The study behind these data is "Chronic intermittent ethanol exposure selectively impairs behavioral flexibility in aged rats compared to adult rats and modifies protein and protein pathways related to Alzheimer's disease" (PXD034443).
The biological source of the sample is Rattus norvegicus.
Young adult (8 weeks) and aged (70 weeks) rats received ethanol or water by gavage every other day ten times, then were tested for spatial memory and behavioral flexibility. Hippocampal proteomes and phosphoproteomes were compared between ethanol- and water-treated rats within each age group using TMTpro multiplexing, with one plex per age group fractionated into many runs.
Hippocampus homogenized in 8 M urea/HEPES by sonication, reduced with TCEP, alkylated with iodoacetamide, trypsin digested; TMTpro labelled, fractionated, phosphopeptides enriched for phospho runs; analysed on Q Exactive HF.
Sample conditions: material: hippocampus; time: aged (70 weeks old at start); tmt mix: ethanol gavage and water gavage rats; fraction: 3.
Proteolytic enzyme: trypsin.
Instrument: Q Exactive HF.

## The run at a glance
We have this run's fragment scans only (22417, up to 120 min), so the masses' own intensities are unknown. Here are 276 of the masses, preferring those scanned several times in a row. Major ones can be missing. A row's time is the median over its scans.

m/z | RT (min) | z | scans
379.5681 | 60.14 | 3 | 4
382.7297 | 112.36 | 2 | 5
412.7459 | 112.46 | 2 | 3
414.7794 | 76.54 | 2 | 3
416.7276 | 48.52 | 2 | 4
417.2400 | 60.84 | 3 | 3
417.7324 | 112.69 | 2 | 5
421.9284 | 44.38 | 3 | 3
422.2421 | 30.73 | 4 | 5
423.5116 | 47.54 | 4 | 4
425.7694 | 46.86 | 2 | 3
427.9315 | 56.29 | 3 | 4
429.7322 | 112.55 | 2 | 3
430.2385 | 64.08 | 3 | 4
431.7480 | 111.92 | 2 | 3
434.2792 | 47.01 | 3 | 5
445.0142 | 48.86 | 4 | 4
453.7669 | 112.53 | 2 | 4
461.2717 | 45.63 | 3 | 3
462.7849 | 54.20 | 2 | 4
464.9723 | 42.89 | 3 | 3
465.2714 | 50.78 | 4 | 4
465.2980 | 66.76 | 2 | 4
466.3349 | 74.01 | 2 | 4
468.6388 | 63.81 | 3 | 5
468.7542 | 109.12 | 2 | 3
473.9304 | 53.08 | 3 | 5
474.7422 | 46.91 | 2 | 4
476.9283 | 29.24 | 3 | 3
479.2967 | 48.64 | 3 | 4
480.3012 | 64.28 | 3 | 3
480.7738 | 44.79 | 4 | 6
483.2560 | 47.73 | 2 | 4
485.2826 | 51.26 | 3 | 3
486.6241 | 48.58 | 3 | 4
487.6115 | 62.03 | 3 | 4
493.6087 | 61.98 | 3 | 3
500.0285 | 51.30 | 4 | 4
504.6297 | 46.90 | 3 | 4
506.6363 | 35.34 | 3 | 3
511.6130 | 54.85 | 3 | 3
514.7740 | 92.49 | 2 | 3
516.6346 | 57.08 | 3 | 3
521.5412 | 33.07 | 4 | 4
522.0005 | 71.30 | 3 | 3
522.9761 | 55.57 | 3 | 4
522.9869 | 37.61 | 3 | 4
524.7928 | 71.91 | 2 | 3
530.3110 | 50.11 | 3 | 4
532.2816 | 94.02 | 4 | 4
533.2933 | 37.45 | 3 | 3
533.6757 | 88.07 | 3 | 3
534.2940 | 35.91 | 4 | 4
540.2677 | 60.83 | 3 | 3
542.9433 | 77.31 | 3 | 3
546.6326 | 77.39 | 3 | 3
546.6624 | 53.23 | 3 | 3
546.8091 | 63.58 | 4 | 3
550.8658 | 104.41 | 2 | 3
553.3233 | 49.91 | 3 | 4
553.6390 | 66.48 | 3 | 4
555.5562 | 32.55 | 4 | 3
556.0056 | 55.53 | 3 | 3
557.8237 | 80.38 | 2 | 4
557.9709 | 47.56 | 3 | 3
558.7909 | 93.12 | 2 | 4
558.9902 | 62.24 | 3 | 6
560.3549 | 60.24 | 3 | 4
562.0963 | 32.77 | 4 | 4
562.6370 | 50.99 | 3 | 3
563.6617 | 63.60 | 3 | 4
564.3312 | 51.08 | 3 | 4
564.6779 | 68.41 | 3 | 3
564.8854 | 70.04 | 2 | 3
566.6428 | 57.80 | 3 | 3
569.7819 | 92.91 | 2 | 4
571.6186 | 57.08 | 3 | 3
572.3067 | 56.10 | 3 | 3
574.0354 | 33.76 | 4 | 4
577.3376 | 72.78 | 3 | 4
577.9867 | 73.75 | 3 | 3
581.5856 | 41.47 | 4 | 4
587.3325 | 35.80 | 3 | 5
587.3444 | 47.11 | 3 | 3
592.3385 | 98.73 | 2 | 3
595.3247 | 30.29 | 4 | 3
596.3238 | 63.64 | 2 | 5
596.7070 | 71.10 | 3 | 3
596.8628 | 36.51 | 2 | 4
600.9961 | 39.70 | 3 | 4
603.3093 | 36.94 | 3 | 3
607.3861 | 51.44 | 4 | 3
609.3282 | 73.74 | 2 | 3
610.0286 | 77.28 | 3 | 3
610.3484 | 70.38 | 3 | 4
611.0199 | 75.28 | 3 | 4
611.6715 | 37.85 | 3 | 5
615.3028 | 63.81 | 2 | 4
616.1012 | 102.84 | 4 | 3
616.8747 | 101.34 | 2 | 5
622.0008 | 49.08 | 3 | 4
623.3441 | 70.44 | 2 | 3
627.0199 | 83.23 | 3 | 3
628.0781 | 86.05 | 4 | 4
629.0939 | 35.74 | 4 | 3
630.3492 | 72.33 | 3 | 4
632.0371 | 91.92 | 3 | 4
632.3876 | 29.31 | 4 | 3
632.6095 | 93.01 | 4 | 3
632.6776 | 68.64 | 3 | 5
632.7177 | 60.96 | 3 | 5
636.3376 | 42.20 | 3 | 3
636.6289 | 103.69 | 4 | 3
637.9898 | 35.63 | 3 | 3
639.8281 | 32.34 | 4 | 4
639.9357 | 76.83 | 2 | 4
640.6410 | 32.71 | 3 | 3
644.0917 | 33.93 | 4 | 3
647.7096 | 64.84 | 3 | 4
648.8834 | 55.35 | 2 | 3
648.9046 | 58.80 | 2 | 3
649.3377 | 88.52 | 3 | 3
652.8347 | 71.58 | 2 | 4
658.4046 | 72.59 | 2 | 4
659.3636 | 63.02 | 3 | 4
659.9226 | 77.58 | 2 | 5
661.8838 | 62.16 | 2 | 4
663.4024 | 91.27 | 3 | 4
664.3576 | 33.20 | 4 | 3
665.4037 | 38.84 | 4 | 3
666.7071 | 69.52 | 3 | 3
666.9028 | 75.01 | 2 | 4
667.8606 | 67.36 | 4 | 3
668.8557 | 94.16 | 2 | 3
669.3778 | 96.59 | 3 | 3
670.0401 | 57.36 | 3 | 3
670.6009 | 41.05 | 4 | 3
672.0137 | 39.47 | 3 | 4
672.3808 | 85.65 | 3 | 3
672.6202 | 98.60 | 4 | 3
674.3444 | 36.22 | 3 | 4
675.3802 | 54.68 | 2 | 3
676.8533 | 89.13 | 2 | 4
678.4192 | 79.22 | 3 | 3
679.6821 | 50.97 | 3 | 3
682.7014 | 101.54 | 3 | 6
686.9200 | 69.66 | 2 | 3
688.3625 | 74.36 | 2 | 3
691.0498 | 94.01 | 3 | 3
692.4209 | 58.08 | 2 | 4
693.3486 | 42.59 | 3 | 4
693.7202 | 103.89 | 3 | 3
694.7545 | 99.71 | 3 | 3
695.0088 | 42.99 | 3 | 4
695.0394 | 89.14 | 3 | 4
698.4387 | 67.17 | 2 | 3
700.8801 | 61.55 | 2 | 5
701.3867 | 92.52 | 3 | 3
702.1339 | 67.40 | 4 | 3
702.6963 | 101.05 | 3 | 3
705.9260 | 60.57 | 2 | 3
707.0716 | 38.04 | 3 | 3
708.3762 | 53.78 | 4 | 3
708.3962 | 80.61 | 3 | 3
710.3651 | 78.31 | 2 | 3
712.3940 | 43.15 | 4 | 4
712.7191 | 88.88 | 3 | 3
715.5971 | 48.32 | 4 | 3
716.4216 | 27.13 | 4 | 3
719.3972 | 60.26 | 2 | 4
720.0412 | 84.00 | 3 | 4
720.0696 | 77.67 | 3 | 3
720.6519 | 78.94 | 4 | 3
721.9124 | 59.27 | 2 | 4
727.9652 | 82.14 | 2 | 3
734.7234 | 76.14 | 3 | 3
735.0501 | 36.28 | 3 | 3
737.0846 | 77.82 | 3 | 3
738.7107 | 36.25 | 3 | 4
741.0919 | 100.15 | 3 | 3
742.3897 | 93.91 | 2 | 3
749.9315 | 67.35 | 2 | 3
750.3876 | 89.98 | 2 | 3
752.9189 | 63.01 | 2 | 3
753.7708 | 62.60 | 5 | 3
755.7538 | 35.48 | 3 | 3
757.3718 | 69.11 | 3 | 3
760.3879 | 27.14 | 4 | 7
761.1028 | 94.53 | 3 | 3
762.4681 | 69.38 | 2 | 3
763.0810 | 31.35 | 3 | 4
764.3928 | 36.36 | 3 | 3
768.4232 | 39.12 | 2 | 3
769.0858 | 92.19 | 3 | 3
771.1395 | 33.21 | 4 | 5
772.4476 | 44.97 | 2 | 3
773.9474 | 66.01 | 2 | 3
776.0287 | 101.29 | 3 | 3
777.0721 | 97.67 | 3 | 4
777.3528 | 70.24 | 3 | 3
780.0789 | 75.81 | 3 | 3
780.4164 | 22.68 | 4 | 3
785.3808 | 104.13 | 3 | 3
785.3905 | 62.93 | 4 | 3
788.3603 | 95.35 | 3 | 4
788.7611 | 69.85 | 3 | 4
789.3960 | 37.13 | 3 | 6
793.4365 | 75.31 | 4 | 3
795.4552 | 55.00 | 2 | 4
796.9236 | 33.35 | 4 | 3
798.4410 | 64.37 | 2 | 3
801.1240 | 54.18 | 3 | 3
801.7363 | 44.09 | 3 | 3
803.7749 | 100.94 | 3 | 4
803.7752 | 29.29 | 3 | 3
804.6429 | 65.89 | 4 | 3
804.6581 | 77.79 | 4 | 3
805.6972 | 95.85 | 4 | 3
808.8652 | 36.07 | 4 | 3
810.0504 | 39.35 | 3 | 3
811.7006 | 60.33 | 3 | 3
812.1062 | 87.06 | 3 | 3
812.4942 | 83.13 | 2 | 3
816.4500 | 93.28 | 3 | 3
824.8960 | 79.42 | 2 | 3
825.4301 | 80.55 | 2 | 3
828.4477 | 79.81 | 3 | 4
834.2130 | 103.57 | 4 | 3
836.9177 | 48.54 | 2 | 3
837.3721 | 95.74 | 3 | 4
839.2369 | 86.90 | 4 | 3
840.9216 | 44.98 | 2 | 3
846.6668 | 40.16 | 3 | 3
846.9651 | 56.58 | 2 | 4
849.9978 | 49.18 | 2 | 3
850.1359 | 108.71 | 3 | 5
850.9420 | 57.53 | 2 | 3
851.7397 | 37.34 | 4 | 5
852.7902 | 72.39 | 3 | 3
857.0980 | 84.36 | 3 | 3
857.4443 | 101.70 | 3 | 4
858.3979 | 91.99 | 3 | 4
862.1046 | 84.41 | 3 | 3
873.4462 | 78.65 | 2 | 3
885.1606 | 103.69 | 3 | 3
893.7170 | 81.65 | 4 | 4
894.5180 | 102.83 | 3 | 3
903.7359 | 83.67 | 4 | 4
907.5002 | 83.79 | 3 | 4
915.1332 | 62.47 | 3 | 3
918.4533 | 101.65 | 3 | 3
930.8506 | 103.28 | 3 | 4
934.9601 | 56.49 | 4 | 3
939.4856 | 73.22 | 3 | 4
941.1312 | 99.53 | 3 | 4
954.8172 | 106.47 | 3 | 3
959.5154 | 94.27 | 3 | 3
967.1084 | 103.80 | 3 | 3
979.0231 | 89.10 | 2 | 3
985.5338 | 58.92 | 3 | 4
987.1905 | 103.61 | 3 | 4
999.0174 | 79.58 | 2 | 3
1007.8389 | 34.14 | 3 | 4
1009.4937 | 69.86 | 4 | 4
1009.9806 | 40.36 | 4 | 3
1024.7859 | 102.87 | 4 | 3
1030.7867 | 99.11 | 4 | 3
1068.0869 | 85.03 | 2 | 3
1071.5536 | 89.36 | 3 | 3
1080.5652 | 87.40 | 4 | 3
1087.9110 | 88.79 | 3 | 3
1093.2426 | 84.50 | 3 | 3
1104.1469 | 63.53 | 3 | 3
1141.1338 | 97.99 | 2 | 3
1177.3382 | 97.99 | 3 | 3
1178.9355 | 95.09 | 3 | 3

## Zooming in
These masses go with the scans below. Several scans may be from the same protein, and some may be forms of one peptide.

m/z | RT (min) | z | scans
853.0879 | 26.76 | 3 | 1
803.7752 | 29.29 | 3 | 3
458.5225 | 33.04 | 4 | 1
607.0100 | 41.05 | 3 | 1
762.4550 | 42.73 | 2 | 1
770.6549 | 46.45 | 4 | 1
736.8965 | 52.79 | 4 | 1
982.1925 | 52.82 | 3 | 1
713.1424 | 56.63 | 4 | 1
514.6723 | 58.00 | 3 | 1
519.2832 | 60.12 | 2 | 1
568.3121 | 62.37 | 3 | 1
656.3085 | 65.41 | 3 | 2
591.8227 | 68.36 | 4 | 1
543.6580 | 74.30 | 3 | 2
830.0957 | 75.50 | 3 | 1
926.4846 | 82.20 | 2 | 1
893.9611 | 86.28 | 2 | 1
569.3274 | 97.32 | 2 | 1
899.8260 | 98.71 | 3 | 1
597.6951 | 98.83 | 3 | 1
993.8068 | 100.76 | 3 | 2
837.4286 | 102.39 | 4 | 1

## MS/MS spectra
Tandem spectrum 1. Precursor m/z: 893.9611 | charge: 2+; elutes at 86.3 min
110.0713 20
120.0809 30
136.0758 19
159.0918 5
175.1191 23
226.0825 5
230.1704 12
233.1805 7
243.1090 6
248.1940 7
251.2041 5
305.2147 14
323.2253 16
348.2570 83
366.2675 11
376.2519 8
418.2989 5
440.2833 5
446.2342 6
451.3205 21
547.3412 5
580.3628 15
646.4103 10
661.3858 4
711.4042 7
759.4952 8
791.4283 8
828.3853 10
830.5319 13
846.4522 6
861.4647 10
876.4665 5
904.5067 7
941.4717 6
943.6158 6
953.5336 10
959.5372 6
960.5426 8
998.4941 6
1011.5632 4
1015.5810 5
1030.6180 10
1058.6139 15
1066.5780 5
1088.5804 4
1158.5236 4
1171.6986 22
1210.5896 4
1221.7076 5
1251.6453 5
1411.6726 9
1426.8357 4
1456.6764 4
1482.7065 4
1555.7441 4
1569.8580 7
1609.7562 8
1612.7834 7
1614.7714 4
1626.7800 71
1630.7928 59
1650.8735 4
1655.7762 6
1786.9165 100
Rank 1: (tmtpro)-AC(cam)YELGC(cam)LLLDR
Estimated confidence: 95%
Runners-up: n/a
Protein: Tetratricopeptide repeat protein 39C (Ttc39c, Q0VGK2)
Peak annotations: 136.0758 -> Imm-Y; 175.1191 -> y1; 305.2147 -> whole tag; 348.2570 -> a1; 376.2519 -> b1; 828.3853 -> b4; 846.4522 -> y7; 941.4717 -> b5; 959.5372 -> y8; 998.4941 -> b6; 1088.5804 -> y9; 1158.5236 -> b7; 1251.6453 -> y10; 1411.6726 -> y11; 1786.9165 -> precursor

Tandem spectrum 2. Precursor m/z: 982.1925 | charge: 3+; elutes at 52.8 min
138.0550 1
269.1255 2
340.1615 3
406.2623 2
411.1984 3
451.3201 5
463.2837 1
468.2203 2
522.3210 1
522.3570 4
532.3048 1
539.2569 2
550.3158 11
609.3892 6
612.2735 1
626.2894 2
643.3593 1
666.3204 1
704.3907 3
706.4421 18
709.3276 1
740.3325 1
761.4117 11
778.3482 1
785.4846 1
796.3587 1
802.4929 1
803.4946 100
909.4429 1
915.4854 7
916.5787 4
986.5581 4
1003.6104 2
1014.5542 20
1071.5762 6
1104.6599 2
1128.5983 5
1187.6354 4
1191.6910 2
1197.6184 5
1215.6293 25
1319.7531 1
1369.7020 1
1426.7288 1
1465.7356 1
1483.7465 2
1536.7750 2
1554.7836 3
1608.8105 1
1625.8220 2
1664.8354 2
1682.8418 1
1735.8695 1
Rank 1: (tmtpro)-TGSPGGPGVGGSPGGGAAGASTSLPPSAK(tmtpro)
Estimated confidence: 99%
Runners-up: n/a
Protein: Cytoplasmic dynein 1 light intermediate chain 1 (Dync1li1, Q9QXU8)
Peak annotations: 269.1255 -> internal-GGPG; 340.1615 -> internal-PGGGA; 406.2623 -> b1; 411.1984 -> internal-PGGGAA; 451.3201 -> y1; 463.2837 -> b2; 522.3210 -> a3; 522.3570 -> y2; 532.3048 -> b3-H2O; 550.3158 -> b3; 609.3892 -> y3; 704.3907 -> b5; 706.4421 -> y4; 761.4117 -> b6; 785.4846 -> y5-H2O; 803.4946 -> y5; 915.4854 -> b8; 916.5787 -> y6; 986.5581 -> a9; 1003.6104 -> y7; 1014.5542 -> b9; 1071.5762 -> b10; 1104.6599 -> y8; 1128.5983 -> b11; 1187.6354 -> a12; 1191.6910 -> y9; 1197.6184 -> b12-H2O; 1215.6293 -> b12; 1319.7531 -> y11; 1369.7020 -> b14; 1426.7288 -> b15; 1465.7356 -> b16-H2O; 1483.7465 -> b16; 1536.7750 -> b17-H2O; 1554.7836 -> b17; 1625.8220 -> b18; 1664.8354 -> b19-H2O; 1682.8418 -> b19; 1735.8695 -> b20-H2O

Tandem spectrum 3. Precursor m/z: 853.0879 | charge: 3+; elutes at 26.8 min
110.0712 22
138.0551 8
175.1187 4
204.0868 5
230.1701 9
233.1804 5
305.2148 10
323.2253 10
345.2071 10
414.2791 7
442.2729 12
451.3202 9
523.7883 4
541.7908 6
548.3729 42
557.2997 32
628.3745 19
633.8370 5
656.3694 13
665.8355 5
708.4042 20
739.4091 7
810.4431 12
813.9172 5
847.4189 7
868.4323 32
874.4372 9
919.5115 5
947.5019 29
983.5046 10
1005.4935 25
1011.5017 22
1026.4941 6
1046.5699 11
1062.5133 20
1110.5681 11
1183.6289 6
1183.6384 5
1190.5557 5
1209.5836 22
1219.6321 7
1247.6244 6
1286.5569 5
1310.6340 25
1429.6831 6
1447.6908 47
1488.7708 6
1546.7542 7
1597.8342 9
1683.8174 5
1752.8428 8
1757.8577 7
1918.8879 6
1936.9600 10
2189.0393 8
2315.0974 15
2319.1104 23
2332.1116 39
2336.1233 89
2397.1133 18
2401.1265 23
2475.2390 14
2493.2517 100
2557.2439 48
Rank 1: (tmtpro)-HDVM(ox)AHVHTFGHC(cam)C(cam)PK(tmtpro)
Estimated confidence: 99%
Runners-up: n/a
Protein: Adenylosuccinate lyase (Adsl, A6HSY1)
Peak annotations: 110.0712 -> Imm-H; 305.2148 -> whole tag; 414.2791 -> a1; 442.2729 -> b1; 451.3202 -> y1; 548.3729 -> y2; 557.2997 -> b2; 628.3745 -> a3; 656.3694 -> b3; 665.8355 -> b9-H2O++; 708.4042 -> y3; 739.4091 -> b4-CH4SO; 810.4431 -> b5-CH4SO; 847.4189 -> precursor-NH3+++; 868.4323 -> y4; 874.4372 -> b5; 947.5019 -> b6-CH4SO; 983.5046 -> a6; 1005.4935 -> y5; 1011.5017 -> b6; 1046.5699 -> b7-CH4SO; 1062.5133 -> y6; 1110.5681 -> b7; 1183.6289 -> b8-CH4SO; 1209.5836 -> y7; 1219.6321 -> a8; 1247.6244 -> b8; 1310.6340 -> y8; 1429.6831 -> y9-H2O; 1447.6908 -> y9; 1488.7708 -> b11-CH4SO; 1546.7542 -> y10; 1683.8174 -> y11; 1936.9600 -> y14-CH4SO; 2557.2439 -> precursor

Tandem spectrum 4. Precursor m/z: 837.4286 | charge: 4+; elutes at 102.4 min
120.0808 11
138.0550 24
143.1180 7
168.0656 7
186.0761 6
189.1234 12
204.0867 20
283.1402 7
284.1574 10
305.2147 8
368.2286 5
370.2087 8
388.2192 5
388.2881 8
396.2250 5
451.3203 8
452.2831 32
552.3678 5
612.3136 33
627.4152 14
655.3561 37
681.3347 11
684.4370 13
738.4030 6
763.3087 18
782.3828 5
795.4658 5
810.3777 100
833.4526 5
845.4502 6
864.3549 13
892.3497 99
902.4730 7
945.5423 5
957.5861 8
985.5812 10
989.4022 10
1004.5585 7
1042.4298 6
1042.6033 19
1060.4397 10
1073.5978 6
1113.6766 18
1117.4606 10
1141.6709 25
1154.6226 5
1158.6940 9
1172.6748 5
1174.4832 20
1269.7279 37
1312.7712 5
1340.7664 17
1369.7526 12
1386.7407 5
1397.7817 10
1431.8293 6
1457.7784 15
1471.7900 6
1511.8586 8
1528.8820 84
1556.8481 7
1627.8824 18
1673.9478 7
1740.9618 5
Rank 1: (tmtpro)-FC(cam)C(triox)EPAGGLTSLTEPPK(tmtpro)GPGFGVQAGL
Estimated confidence: 90%
Runners-up: n/a
Protein: NADH dehydrogenase [ubiquinone] flavoprotein 2, mitochondrial (Ndufv2, P19234)
Peak annotations: 120.0808 -> Imm-F; 189.1234 -> y2; 283.1402 -> internal-PAGG; 305.2147 -> whole tag; 370.2087 -> y4-H2O; 388.2192 -> y4; 396.2250 -> internal-PAGGL; 452.2831 -> b1; 612.3136 -> b2; 627.4152 -> internal-PPK(tmtpro); 684.4370 -> internal-PPK(tmtpro)G; 763.3087 -> b3; 845.4502 -> y9; 864.3549 -> a4; 892.3497 -> b4; 902.4730 -> y10; 989.4022 -> b5; 1042.4298 -> b6-H2O; 1060.4397 -> b6; 1117.4606 -> b7; 1174.4832 -> b8; 1431.8293 -> y12; 1511.8586 -> y13-NH3; 1528.8820 -> y13; 1740.9618 -> y15-H2O

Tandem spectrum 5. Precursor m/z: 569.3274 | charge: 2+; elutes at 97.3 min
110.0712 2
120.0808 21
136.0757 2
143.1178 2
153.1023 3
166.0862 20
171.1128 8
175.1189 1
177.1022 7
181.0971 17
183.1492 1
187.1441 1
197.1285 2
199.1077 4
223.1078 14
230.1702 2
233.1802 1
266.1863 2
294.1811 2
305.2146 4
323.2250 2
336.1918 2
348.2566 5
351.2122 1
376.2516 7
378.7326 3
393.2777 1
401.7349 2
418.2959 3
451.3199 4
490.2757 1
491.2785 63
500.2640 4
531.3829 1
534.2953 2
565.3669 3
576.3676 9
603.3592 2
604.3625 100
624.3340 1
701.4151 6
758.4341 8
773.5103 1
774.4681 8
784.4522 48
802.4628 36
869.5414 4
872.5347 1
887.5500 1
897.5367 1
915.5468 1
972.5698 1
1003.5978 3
Rank 1: (tmtpro)-ADLPTLGF
Estimated confidence: 99%
Runners-up: n/a
Protein: Adenylosuccinate lyase (Adsl, A6HSY1)
Peak annotations: 120.0808 -> Imm-F; 143.1178 -> internal-LG-CO; 166.0862 -> y1; 171.1128 -> internal-LG; 181.0971 -> internal-PT-H2O; 199.1077 -> internal-PT; 223.1078 -> y2; 305.2146 -> whole tag; 336.1918 -> y3; 348.2566 -> a1; 376.2516 -> b1; 491.2785 -> b2; 534.2953 -> y5; 576.3676 -> a3; 604.3625 -> b3; 701.4151 -> b4; 774.4681 -> a5; 784.4522 -> b5-H2O; 802.4628 -> b5; 887.5500 -> a6; 897.5367 -> b6-H2O; 915.5468 -> b6; 972.5698 -> b7

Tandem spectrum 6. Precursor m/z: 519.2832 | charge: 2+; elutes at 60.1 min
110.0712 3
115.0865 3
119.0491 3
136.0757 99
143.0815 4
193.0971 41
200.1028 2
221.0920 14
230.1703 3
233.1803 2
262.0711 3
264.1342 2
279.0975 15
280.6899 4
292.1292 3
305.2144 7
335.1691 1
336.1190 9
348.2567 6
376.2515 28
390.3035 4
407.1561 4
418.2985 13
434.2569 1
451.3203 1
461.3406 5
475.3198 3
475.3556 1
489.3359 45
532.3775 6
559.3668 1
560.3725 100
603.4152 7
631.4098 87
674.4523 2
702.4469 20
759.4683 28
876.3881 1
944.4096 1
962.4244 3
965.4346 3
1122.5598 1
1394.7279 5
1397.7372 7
Rank 1: not identified

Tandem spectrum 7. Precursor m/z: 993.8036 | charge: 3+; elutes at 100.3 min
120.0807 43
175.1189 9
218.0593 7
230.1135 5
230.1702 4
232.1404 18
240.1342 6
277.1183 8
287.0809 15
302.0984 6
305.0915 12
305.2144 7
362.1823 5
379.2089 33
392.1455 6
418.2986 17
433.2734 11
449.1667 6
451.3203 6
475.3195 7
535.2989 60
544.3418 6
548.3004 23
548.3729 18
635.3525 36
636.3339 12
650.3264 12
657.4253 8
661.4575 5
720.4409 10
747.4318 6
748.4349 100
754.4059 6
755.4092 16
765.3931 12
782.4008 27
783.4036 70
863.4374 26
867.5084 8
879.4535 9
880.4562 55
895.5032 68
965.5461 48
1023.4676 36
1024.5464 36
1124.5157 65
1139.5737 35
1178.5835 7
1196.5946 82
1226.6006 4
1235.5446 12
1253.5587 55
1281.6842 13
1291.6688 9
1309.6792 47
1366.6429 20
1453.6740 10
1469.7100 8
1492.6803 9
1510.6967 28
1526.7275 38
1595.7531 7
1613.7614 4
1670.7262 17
Rank 1: (tmtpro)-LGC(cam)LFEDGLC(cam)GSLETC(cam)VNDGVFGR
Estimated confidence: 99%
Runners-up: n/a
Protein: Receptor-type tyrosine-protein phosphatase N2 (Ptprn2, Q63475)
Peak annotations: 120.0807 -> Imm-F; 175.1189 -> y1; 218.0593 -> internal-GC(cam); 232.1404 -> y2; 277.1183 -> internal-FE; 287.0809 -> internal-C(cam)GS-H2O; 302.0984 -> internal-EDG; 305.0915 -> internal-C(cam)GS; 305.2144 -> whole tag; 362.1823 -> y3-NH3; 379.2089 -> y3; 392.1455 -> internal-FED; 418.2986 -> b1; 449.1667 -> internal-FEDG; 475.3195 -> b2; 535.2989 -> y5; 635.3525 -> b3; 650.3264 -> y6; 720.4409 -> a4; 748.4349 -> b4; 863.4374 -> y8; 867.5084 -> a5; 895.5032 -> b5; 1023.4676 -> y9; 1024.5464 -> b6; 1124.5157 -> y10; 1139.5737 -> b7; 1178.5835 -> b8-H2O; 1196.5946 -> b8; 1235.5446 -> y11-H2O; 1253.5587 -> y11; 1281.6842 -> a9; 1291.6688 -> b9-H2O; 1309.6792 -> b9; 1366.6429 -> y12; 1453.6740 -> y13; 1469.7100 -> b10; 1492.6803 -> y14-H2O; 1510.6967 -> y14; 1526.7275 -> b11; 1595.7531 -> b12-H2O; 1613.7614 -> b12; 1670.7262 -> y15

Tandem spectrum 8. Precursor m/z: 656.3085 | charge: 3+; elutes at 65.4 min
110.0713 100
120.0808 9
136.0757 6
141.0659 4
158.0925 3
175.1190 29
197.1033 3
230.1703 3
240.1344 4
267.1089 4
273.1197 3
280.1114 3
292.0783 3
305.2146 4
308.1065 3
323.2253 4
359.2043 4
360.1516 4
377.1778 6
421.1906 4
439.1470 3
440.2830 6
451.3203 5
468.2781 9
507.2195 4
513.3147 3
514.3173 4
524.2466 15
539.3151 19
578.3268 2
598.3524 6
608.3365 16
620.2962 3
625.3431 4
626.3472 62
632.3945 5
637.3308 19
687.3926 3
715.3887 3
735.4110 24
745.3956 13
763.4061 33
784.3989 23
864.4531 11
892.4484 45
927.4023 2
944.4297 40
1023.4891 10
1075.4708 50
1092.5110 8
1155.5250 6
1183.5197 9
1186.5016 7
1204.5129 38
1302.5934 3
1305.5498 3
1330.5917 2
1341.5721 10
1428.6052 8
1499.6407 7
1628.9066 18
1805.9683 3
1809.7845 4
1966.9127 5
Rank 1: (tmtpro)-YASHEMC(cam)FLFSDR
Estimated confidence: 99%
Runners-up: n/a
Protein: Adenylosuccinate lyase (Adsl, A6HSY1)
Peak annotations: 110.0713 -> Imm-H; 120.0808 -> Imm-F; 136.0757 -> Imm-Y; 158.0925 -> y1-NH3; 175.1190 -> y1; 267.1089 -> internal-HE; 273.1197 -> y2-NH3; 280.1114 -> internal-C(cam)F-CO; 292.0783 -> internal-MC(cam); 305.2146 -> whole tag; 308.1065 -> internal-C(cam)F; 360.1516 -> y3-NH3; 377.1778 -> y3; 421.1906 -> internal-C(cam)FL; 439.1470 -> internal-MC(cam)F; 440.2830 -> a1; 468.2781 -> b1; 507.2195 -> y4-NH3; 524.2466 -> y4; 539.3151 -> b2; 598.3524 -> a3; 608.3365 -> b3-H2O; 626.3472 -> b3; 637.3308 -> y5; 735.4110 -> a4; 745.3956 -> b4-H2O; 763.4061 -> b4; 784.3989 -> y6; 864.4531 -> a5; 892.4484 -> b5; 927.4023 -> y7-NH3; 944.4297 -> y7; 1023.4891 -> b6; 1075.4708 -> y8; 1155.5250 -> a7; 1183.5197 -> b7; 1186.5016 -> y9-H2O; 1204.5129 -> y9; 1302.5934 -> a8; 1330.5917 -> b8; 1341.5721 -> y10; 1428.6052 -> y11; 1499.6407 -> y12; 1966.9127 -> precursor

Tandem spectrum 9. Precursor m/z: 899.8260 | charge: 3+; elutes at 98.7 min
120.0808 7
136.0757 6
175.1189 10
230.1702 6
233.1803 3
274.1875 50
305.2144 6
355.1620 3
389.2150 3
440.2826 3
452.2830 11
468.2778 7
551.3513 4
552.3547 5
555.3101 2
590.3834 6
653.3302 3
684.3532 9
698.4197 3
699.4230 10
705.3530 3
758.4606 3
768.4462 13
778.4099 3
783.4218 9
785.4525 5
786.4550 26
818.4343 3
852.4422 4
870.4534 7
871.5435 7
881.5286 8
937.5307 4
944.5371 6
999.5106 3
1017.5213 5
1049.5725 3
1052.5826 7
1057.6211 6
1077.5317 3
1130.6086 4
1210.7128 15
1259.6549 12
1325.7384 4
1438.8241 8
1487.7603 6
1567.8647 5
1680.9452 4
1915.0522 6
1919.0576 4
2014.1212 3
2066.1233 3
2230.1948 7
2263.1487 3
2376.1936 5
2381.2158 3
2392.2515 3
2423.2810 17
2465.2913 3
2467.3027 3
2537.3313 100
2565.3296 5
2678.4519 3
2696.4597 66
Rank 1: (tmtpro)-YSEVSFLELDK(tmtpro)FLEDVR
Estimated confidence: 99%
Runners-up: n/a
Protein: Nuclear receptor binding protein 2 (Nrbp2, D3ZA69)
Peak annotations: 120.0808 -> Imm-F; 136.0757 -> Imm-Y; 175.1189 -> y1; 274.1875 -> y2; 305.2144 -> whole tag; 389.2150 -> y3; 440.2826 -> a1; 468.2778 -> b1; 555.3101 -> b2; 684.3532 -> b3; 778.4099 -> y6; 783.4218 -> b4; 852.4422 -> b5-H2O; 870.4534 -> b5; 999.5106 -> b6-H2O; 1017.5213 -> b6; 1130.6086 -> b7; 1210.7128 -> y7; 1259.6549 -> b8; 1325.7384 -> y8; 1438.8241 -> y9; 1487.7603 -> b10; 1567.8647 -> y10; 1680.9452 -> y11; 1915.0522 -> y13; 2014.1212 -> y14; 2230.1948 -> y16

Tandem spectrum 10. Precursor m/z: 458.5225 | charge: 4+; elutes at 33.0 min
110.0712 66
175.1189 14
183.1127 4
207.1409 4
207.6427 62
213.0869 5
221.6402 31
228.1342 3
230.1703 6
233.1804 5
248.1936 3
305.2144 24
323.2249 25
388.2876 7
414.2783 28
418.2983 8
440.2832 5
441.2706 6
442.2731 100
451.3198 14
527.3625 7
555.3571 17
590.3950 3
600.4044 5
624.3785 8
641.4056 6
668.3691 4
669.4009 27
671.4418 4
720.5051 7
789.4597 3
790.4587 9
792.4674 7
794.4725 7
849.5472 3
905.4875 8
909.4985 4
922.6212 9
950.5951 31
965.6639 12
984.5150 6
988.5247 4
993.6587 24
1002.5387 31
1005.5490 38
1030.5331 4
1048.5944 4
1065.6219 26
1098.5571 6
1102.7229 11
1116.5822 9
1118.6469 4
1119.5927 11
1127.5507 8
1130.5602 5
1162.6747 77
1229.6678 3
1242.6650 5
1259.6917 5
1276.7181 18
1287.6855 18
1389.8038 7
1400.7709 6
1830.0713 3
Rank 1: (tmtpro)-HLNPDTELK(tmtpro)R
Estimated confidence: 99%
Runners-up: n/a
Protein: Ribosome quality control complex subunit TCF25 (Tcf25, A0A8I6ASZ5)
Peak annotations: 110.0712 -> Imm-H; 175.1189 -> y1; 213.0869 -> internal-PD; 221.6402 -> b1++; 228.1342 -> internal-LN; 305.2144 -> whole tag; 414.2783 -> a1; 442.2731 -> b1; 527.3625 -> a2; 555.3571 -> b2; 590.3950 -> y2-NH3; 641.4056 -> a3; 669.4009 -> b3; 720.5051 -> y3; 849.5472 -> y4; 950.5951 -> y5; 1048.5944 -> y6-NH3; 1065.6219 -> y6; 1162.6747 -> y7; 1259.6917 -> y8-NH3; 1276.7181 -> y8; 1389.8038 -> y9

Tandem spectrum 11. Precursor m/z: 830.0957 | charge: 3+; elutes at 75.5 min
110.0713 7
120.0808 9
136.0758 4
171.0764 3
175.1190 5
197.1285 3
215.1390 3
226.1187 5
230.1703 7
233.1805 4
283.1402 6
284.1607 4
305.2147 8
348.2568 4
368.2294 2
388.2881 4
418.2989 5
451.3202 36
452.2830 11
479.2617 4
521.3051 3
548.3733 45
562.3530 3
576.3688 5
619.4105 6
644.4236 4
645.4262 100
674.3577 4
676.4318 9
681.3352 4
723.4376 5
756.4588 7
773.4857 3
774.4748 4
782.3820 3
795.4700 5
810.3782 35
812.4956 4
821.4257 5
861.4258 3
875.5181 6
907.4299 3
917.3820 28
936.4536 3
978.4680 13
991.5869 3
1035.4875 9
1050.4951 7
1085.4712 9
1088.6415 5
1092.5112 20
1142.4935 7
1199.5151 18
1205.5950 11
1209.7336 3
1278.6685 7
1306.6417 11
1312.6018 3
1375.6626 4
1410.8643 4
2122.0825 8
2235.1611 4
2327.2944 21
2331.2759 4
Rank 1: not identified

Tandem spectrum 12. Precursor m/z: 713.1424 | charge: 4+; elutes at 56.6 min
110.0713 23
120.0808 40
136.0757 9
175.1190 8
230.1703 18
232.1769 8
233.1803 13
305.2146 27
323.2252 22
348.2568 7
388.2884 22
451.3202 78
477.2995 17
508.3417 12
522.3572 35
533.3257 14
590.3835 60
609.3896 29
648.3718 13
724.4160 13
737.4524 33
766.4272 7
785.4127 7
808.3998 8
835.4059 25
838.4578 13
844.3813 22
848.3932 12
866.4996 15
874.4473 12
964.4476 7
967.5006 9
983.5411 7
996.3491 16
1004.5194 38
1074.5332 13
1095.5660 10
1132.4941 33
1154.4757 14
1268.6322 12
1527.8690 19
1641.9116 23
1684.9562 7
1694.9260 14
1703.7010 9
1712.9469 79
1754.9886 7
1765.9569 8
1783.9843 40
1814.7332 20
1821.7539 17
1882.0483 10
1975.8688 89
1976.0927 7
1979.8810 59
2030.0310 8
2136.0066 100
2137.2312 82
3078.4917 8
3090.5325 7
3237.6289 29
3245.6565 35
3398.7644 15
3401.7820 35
Rank 1: (tmtpro)-TALFENDK(tmtpro)NAAVENDSAK(tmtpro)
Estimated confidence: 99%
Runners-up: n/a
Protein: Leucine zipper protein 1 (Luzp1, G3V7L9)
Peak annotations: 120.0808 -> Imm-F; 305.2146 -> whole tag; 451.3202 -> y1; 477.2995 -> b2; 522.3572 -> y2; 590.3835 -> b3; 609.3896 -> y3; 724.4160 -> y4; 737.4524 -> b4; 838.4578 -> y5; 866.4996 -> b5; 967.5006 -> y6; 1095.5660 -> b7; 1527.8690 -> b8; 1641.9116 -> b9; 1684.9562 -> a10; 1694.9260 -> b10-H2O; 1712.9469 -> b10; 1754.9886 -> y11; 1783.9843 -> b11

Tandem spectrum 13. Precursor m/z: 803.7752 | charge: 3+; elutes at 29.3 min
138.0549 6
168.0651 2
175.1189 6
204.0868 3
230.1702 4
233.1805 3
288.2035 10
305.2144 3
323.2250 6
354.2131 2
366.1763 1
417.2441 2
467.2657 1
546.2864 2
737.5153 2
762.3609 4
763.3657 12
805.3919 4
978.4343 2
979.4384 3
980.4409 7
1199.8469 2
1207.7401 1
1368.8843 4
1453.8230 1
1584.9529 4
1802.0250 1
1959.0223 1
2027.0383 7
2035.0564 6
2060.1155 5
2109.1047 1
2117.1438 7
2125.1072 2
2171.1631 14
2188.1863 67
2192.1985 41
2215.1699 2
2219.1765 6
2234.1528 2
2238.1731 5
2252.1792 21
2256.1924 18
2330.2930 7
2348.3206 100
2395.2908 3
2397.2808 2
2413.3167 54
Rank 1: (tmtpro)-K(tmtpro)M(ox)K(tmtpro)DTDSEEEIR
Estimated confidence: 90%
Runners-up: n/a
Protein: Calmodulin-1 (Calm1, P0DP29) (or a close relative)
Peak annotations: 175.1189 -> y1; 288.2035 -> y2; 305.2144 -> whole tag; 417.2441 -> y3; 546.2864 -> y4; 737.5153 -> b1; 762.3609 -> y6; 978.4343 -> y8

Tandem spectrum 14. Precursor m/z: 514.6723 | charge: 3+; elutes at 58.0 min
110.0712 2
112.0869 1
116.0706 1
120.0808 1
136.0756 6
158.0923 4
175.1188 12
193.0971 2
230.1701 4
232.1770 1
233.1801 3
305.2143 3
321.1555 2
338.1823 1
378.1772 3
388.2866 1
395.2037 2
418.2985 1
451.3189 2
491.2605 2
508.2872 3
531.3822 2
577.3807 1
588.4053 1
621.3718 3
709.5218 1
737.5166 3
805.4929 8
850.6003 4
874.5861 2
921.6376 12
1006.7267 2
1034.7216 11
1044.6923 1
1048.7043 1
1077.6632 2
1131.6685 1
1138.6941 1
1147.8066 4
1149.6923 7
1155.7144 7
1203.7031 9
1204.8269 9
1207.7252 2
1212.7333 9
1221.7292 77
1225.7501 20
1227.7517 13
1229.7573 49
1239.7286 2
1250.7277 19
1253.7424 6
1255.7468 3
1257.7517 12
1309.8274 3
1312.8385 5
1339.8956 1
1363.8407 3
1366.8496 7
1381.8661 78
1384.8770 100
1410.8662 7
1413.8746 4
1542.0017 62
Rank 1: (tmtpro)-K(tmtpro)IAILGYR
Estimated confidence: 75%
Runners-up: (tmtpro)-K(tmtpro)LAILGYR, 15%
The sequence fits with Ile and with Leu.
Protein: GTP-binding protein Rheb (Rheb, Q62639) (or a close relative)
Peak annotations, taking the likeliest candidate: 112.0869 -> Imm-R-NH3; 136.0756 -> Imm-Y; 158.0923 -> y1-NH3; 175.1188 -> y1; 305.2143 -> whole tag; 321.1555 -> y2-NH3; 338.1823 -> y2; 378.1772 -> y3-NH3; 395.2037 -> y3; 491.2605 -> y4-NH3; 508.2872 -> y4; 621.3718 -> y5; 709.5218 -> a1; 737.5166 -> b1; 805.4929 -> y7; 850.6003 -> b2; 921.6376 -> b3; 1006.7267 -> a4; 1034.7216 -> b4; 1147.8066 -> b5; 1204.8269 -> b6; 1542.0017 -> precursor

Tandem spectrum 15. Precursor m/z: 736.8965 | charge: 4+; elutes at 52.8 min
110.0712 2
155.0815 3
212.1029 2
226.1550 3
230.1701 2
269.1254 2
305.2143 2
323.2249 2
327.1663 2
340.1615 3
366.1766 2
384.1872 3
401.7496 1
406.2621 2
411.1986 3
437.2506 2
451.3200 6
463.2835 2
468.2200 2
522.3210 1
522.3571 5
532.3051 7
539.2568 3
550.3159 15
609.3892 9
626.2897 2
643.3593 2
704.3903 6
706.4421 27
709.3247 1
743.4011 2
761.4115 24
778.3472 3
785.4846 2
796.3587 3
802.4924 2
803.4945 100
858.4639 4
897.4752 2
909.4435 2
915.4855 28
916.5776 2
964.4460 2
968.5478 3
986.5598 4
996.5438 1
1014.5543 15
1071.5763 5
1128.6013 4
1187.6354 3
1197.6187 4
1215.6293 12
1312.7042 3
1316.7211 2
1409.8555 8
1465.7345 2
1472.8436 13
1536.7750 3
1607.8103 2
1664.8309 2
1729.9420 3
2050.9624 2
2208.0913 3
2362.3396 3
The same neutral mass as scan 2, at another charge and at about the same time. The peaks in common include that scan's b11, b12, y1, y2, y3, y4, y5 and y6.
Rank 1: (tmtpro)-TGSPGGPGVGGSPGGGAAGASTSLPPSAK(tmtpro)
Estimated confidence: 99%
Runners-up: n/a
Protein: Cytoplasmic dynein 1 light intermediate chain 1 (Dync1li1, Q9QXU8)
Peak annotations: 155.0815 -> internal-PG; 212.1029 -> internal-PGG; 269.1254 -> internal-GGPG; 305.2143 -> whole tag; 340.1615 -> internal-PGGGA; 366.1766 -> internal-PGGPG; 406.2621 -> b1; 411.1986 -> internal-PGGGAA; 451.3200 -> y1; 463.2835 -> b2; 522.3210 -> a3; 522.3571 -> y2; 532.3051 -> b3-H2O; 550.3159 -> b3; 609.3892 -> y3; 704.3903 -> b5; 706.4421 -> y4; 743.4011 -> b6-H2O; 761.4115 -> b6; 785.4846 -> y5-H2O; 803.4945 -> y5; 858.4639 -> b7; 897.4752 -> b8-H2O; 915.4855 -> b8; 916.5776 -> y6; 986.5598 -> a9; 996.5438 -> b9-H2O; 1014.5543 -> b9; 1071.5763 -> b10; 1128.6013 -> b11; 1187.6354 -> a12; 1197.6187 -> b12-H2O; 1215.6293 -> b12; 1465.7345 -> b16-H2O; 1536.7750 -> b17-H2O; 1607.8103 -> b18-H2O; 1664.8309 -> b19-H2O; 1729.9420 -> y17

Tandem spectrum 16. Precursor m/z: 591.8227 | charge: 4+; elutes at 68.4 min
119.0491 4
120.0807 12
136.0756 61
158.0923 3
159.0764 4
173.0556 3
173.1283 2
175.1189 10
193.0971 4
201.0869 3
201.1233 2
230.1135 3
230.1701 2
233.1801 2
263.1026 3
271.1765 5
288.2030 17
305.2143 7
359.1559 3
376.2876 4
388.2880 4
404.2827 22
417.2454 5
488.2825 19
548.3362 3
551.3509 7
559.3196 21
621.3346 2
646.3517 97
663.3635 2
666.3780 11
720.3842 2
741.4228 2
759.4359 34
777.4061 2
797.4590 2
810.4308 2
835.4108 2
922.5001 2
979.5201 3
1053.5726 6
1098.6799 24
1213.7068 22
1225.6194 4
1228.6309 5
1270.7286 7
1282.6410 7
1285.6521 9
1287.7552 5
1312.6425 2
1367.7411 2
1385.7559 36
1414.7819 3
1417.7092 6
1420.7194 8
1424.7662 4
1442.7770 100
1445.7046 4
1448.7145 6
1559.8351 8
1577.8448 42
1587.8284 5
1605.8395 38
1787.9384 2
Rank 1: (tmtpro)-VFDK(tmtpro)DGN(deam)GYISAAELR
Estimated confidence: 99%
Runners-up: n/a
Protein: Calmodulin-1 (Calm1, P0DP29)
Peak annotations: 120.0807 -> Imm-F; 136.0756 -> Imm-Y; 158.0923 -> y1-NH3; 159.0764 -> internal-SA; 173.0556 -> internal-DG; 173.1283 -> internal-IS-CO; 175.1189 -> y1; 201.0869 -> internal-AE; 201.1233 -> internal-IS; 230.1135 -> internal-SAA; 263.1026 -> internal-FD; 271.1765 -> y2-NH3; 288.2030 -> y2; 305.2143 -> whole tag; 359.1559 -> internal-SAAE; 376.2876 -> a1; 404.2827 -> b1; 417.2454 -> y3; 488.2825 -> y4; 548.3362 -> internal-DK(tmtpro); 551.3509 -> b2; 559.3196 -> y5; 646.3517 -> y6; 663.3635 -> internal-DK(tmtpro)D; 666.3780 -> b3; 720.3842 -> internal-DK(tmtpro)DG; 741.4228 -> y7-H2O; 759.4359 -> y7; 810.4308 -> internal-FDK(tmtpro)D; 922.5001 -> y8; 979.5201 -> y9; 1098.6799 -> b4; 1213.7068 -> b5; 1270.7286 -> b6; 1367.7411 -> b7-H2O; 1385.7559 -> b7; 1414.7819 -> a8; 1424.7662 -> b8-H2O; 1442.7770 -> b8; 1577.8448 -> a9; 1587.8284 -> b9-H2O; 1605.8395 -> b9; 1787.9384 -> b11-H2O

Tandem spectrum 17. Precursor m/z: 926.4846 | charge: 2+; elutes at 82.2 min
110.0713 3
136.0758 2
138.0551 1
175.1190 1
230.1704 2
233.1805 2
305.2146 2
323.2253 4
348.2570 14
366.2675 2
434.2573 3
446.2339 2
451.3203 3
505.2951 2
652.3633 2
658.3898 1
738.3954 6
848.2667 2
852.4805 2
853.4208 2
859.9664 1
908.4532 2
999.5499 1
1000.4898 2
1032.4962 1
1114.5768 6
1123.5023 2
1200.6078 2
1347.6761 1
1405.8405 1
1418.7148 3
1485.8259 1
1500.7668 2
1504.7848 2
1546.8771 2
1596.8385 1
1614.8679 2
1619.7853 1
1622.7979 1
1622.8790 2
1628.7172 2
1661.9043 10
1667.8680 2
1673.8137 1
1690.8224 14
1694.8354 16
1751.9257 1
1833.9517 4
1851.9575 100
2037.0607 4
Rank 1: (tmtpro)-EAFSLFDK(tmtpro)DGD
Estimated confidence: 99%
Runners-up: n/a
Protein: Calmodulin-1 (Calm1, P0DP29) (or a close relative)
Peak annotations: 305.2146 -> whole tag; 434.2573 -> b1; 505.2951 -> b2; 652.3633 -> b3; 738.3954 -> y4; 852.4805 -> b5; 853.4208 -> y5; 859.9664 -> b10++; 999.5499 -> b6; 1000.4898 -> y6; 1114.5768 -> b7; 1200.6078 -> y8; 1347.6761 -> y9; 1418.7148 -> y10; 1546.8771 -> b8; 1661.9043 -> b9; 1851.9575 -> precursor

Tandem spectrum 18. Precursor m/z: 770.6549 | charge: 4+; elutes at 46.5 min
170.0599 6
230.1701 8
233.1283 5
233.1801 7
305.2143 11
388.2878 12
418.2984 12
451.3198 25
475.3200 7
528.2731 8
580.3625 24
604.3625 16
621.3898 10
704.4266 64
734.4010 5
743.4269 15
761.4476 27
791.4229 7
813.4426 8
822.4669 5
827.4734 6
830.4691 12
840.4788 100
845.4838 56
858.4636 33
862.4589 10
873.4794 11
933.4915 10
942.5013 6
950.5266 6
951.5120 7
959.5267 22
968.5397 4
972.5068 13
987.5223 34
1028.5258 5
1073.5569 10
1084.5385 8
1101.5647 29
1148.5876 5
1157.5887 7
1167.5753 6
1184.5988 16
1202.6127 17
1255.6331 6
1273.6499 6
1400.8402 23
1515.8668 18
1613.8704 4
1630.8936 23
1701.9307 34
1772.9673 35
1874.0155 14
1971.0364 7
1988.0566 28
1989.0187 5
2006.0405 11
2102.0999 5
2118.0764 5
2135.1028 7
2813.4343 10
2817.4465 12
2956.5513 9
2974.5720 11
Rank 1: unidentified

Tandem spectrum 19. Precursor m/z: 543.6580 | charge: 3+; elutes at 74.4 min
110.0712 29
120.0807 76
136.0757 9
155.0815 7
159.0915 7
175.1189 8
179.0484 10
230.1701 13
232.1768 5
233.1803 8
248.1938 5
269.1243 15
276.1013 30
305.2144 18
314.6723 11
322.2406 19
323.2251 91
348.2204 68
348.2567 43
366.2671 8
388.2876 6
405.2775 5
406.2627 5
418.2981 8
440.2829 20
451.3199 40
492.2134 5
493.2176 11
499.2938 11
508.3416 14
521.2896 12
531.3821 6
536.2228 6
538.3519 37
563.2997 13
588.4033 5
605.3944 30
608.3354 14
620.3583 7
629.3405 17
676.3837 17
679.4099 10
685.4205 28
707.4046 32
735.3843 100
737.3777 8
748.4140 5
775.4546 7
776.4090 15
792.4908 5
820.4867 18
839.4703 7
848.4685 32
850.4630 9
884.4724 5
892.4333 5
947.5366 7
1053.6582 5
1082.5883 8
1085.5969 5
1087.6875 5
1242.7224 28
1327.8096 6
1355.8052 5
Rank 1: unknown

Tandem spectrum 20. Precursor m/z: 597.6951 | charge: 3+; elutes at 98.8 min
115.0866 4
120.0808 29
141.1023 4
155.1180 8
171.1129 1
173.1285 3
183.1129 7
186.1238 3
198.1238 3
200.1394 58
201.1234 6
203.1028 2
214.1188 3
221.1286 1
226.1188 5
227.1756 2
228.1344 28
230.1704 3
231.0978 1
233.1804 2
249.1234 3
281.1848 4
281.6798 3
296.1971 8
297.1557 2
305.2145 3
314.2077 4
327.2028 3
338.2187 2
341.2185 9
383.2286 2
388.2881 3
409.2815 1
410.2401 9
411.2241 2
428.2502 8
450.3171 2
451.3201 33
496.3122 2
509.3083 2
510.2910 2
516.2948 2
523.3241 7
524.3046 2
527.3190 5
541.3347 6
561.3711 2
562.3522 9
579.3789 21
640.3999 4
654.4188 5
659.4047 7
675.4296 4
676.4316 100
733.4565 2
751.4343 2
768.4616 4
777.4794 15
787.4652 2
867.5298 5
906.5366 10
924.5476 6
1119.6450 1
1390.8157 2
Rank 1: NIISLLNVFTPQK(tmtpro)
Estimated confidence: 99%
Runners-up: n/a
Protein: Mitogen-activated protein kinase 10 (Mapk10, P49187) (or a close relative)
Peak annotations: 120.0808 -> Imm-F; 173.1285 -> internal-IS-CO; 183.1129 -> internal-IS-H2O; 186.1238 -> internal-NV-CO; 198.1238 -> internal-PQ-CO; 200.1394 -> a2; 201.1234 -> internal-IS; 214.1188 -> internal-NV; 221.1286 -> internal-FT-CO; 226.1188 -> internal-PQ; 227.1756 -> internal-II; 228.1344 -> b2; 249.1234 -> internal-FT; 281.6798 -> y2-NH3++; 296.1971 -> internal-IIS-H2O; 305.2145 -> whole tag; 314.2077 -> internal-IIS; 327.2028 -> internal-LNV; 341.2185 -> b3; 410.2401 -> b4-H2O; 411.2241 -> b4-NH3; 428.2502 -> b4; 451.3201 -> y1; 523.3241 -> b5-H2O; 524.3046 -> b5-NH3; 541.3347 -> b5; 561.3711 -> y2-H2O; 562.3522 -> y2-NH3; 579.3789 -> y2; 654.4188 -> b6; 659.4047 -> y3-NH3; 676.4316 -> y3; 751.4343 -> b7-NH3; 768.4616 -> b7; 777.4794 -> y4; 867.5298 -> b8; 906.5366 -> y5-H2O; 924.5476 -> y5; 1119.6450 -> y7-H2O

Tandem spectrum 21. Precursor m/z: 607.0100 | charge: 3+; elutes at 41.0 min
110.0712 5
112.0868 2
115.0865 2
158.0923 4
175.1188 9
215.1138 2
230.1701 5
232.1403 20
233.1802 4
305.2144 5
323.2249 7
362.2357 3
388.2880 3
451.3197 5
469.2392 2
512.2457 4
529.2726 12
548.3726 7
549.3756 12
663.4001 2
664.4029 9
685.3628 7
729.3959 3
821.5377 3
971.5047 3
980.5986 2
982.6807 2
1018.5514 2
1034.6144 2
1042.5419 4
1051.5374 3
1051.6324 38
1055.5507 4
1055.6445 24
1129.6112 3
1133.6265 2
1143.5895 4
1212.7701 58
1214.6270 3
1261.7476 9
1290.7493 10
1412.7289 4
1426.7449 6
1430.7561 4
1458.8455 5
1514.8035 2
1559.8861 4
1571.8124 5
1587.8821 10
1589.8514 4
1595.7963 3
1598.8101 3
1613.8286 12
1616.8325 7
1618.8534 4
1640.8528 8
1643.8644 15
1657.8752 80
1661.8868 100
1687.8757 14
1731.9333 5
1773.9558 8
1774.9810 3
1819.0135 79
Rank 1: unknown

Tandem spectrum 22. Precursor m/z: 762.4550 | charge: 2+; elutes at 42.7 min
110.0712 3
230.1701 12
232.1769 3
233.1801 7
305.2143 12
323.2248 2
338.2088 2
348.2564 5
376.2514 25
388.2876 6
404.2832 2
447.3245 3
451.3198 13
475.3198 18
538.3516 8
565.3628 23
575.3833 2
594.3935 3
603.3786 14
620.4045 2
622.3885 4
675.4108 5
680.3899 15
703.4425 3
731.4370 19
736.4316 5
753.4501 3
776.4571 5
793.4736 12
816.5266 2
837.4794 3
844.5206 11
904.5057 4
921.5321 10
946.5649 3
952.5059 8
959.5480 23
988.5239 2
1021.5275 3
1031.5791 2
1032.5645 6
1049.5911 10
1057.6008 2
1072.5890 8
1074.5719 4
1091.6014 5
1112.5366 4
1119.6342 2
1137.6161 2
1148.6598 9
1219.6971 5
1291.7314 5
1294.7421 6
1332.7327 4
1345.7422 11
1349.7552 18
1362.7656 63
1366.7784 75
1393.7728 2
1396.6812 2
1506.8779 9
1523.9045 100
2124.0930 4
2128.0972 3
Rank 1: (tmtpro)-AVQQLDNK(tmtpro)
Estimated confidence: 99%
Runners-up: n/a
Protein: UPF0729 protein C18orf32 homolog (B1WC88)
Peak annotations: 305.2143 -> whole tag; 348.2564 -> a1; 376.2514 -> b1; 447.3245 -> a2; 451.3198 -> y1; 475.3198 -> b2; 565.3628 -> y2; 575.3833 -> a3; 603.3786 -> b3; 680.3899 -> y3; 703.4425 -> a4; 731.4370 -> b4; 753.4501 -> precursor-H2O++; 793.4736 -> y4; 816.5266 -> a5; 844.5206 -> b5; 904.5057 -> y5-NH3; 921.5321 -> y5; 959.5480 -> b6; 1031.5791 -> y6-H2O; 1032.5645 -> y6-NH3; 1049.5911 -> y6; 1148.6598 -> y7; 1523.9045 -> precursor

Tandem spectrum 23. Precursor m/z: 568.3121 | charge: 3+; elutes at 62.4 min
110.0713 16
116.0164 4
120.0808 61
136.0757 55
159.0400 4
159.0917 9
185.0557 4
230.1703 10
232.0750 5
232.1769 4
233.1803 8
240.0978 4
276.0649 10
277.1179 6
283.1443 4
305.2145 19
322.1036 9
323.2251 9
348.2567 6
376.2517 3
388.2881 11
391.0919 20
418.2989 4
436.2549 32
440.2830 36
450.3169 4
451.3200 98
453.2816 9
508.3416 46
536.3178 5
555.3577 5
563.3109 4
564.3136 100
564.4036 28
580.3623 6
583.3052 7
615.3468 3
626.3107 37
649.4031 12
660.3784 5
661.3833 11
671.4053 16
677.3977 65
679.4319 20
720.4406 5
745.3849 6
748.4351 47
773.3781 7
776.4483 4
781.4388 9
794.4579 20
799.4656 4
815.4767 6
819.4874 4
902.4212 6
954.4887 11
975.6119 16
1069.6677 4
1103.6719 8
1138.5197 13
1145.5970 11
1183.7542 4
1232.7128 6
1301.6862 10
Rank 1: (tmtpro)-MQLAC(cam)DDLK(tmtpro) isolated at M+1
Estimated confidence: 99%
Runners-up: n/a
Protein: Tetratricopeptide repeat protein 39C (Ttc39c, Q0VGK2)
Peak annotations: 232.0750 -> internal-AC(cam); 276.0649 -> internal-C(cam)D; 305.2145 -> whole tag; 391.0919 -> internal-C(cam)DD; 436.2549 -> b1; 451.3200 -> y1; 536.3178 -> a2; 564.3136 -> b2; 564.4036 -> y2; 649.4031 -> a3; 677.3977 -> b3; 679.4319 -> y3; 720.4406 -> a4; 748.4351 -> b4; 776.4483 -> y4-H2O; 794.4579 -> y4; 954.4887 -> y5; 1138.5197 -> b7

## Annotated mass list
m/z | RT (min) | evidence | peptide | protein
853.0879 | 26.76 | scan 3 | (tmtpro)-HDVM(ox)AHVHTFGHC(cam)C(cam)PK(tmtpro) | Adsl
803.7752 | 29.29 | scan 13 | (tmtpro)-K(tmtpro)M(ox)K(tmtpro)DTDSEEEIR | Calm1 (or a close relative)
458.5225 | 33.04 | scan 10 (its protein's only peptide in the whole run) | (tmtpro)-HLNPDTELK(tmtpro)R | Tcf25 (rests on one peptide)
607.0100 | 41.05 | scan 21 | unlabelled | -
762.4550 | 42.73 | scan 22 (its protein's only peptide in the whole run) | (tmtpro)-AVQQLDNK(tmtpro) | UPF0729 protein C18orf32 homolog (B1WC88) (rests on one peptide)
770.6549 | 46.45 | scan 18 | unlabelled | -
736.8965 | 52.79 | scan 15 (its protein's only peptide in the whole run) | (tmtpro)-TGSPGGPGVGGSPGGGAAGASTSLPPSAK(tmtpro) | Dync1li1 (rests on one peptide)
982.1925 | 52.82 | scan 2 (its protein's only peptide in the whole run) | (tmtpro)-TGSPGGPGVGGSPGGGAAGASTSLPPSAK(tmtpro) | Dync1li1 (rests on one peptide)
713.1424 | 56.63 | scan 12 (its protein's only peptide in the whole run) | (tmtpro)-TALFENDK(tmtpro)NAAVENDSAK(tmtpro) | Luzp1 (rests on one peptide)
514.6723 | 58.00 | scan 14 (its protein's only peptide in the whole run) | (tmtpro)-K(tmtpro)IAILGYR (I or L uncertain) | Rheb (or a close relative) (rests on one peptide)
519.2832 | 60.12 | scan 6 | unlabelled | -
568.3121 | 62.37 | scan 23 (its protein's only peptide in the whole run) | (tmtpro)-MQLAC(cam)DDLK(tmtpro) isolated at M+1 | Ttc39c (rests on one peptide)
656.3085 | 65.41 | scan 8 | (tmtpro)-YASHEMC(cam)FLFSDR | Adsl
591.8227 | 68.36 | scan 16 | (tmtpro)-VFDK(tmtpro)DGN(deam)GYISAAELR | Calm1
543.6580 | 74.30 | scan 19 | unlabelled | -
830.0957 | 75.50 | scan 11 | unlabelled | -
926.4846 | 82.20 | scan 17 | (tmtpro)-EAFSLFDK(tmtpro)DGD | Calm1 (or a close relative)
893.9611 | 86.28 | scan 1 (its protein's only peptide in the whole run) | (tmtpro)-AC(cam)YELGC(cam)LLLDR | Ttc39c (rests on one peptide)
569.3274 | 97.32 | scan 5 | (tmtpro)-ADLPTLGF | Adsl
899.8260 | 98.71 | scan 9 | (tmtpro)-YSEVSFLELDK(tmtpro)FLEDVR | Nrbp2
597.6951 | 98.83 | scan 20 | NIISLLNVFTPQK(tmtpro) | Mapk10 (or a close relative)
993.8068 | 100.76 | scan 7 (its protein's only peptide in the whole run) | (tmtpro)-LGC(cam)LFEDGLC(cam)GSLETC(cam)VNDGVFGR | Ptprn2 (rests on one peptide)
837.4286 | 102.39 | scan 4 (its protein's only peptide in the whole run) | (tmtpro)-FC(cam)C(triox)EPAGGLTSLTEPPK(tmtpro)GPGFGVQAGL | Ndufv2 (rests on one peptide)

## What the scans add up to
- Scans 1 and 23: 2 peptides of Tetratricopeptide repeat protein 39C (Ttc39c, Q0VGK2). These scans cover residues 22-30 and 467-478 of its 522 residues.
- Scans 3, 5 and 8: 3 peptides of Adenylosuccinate lyase (Adsl, A6HSY1). These scans cover residues 21-33, 86-101 and 150-157 of its 484 residues.
- Scans 13, 16 and 17: 3 peptides of Calmodulin-1 (Calm1, P0DP29). These scans cover residues 15-25, 76-87 and 92-107 of its 149 residues. 2 of the peptides could also come from a close relative.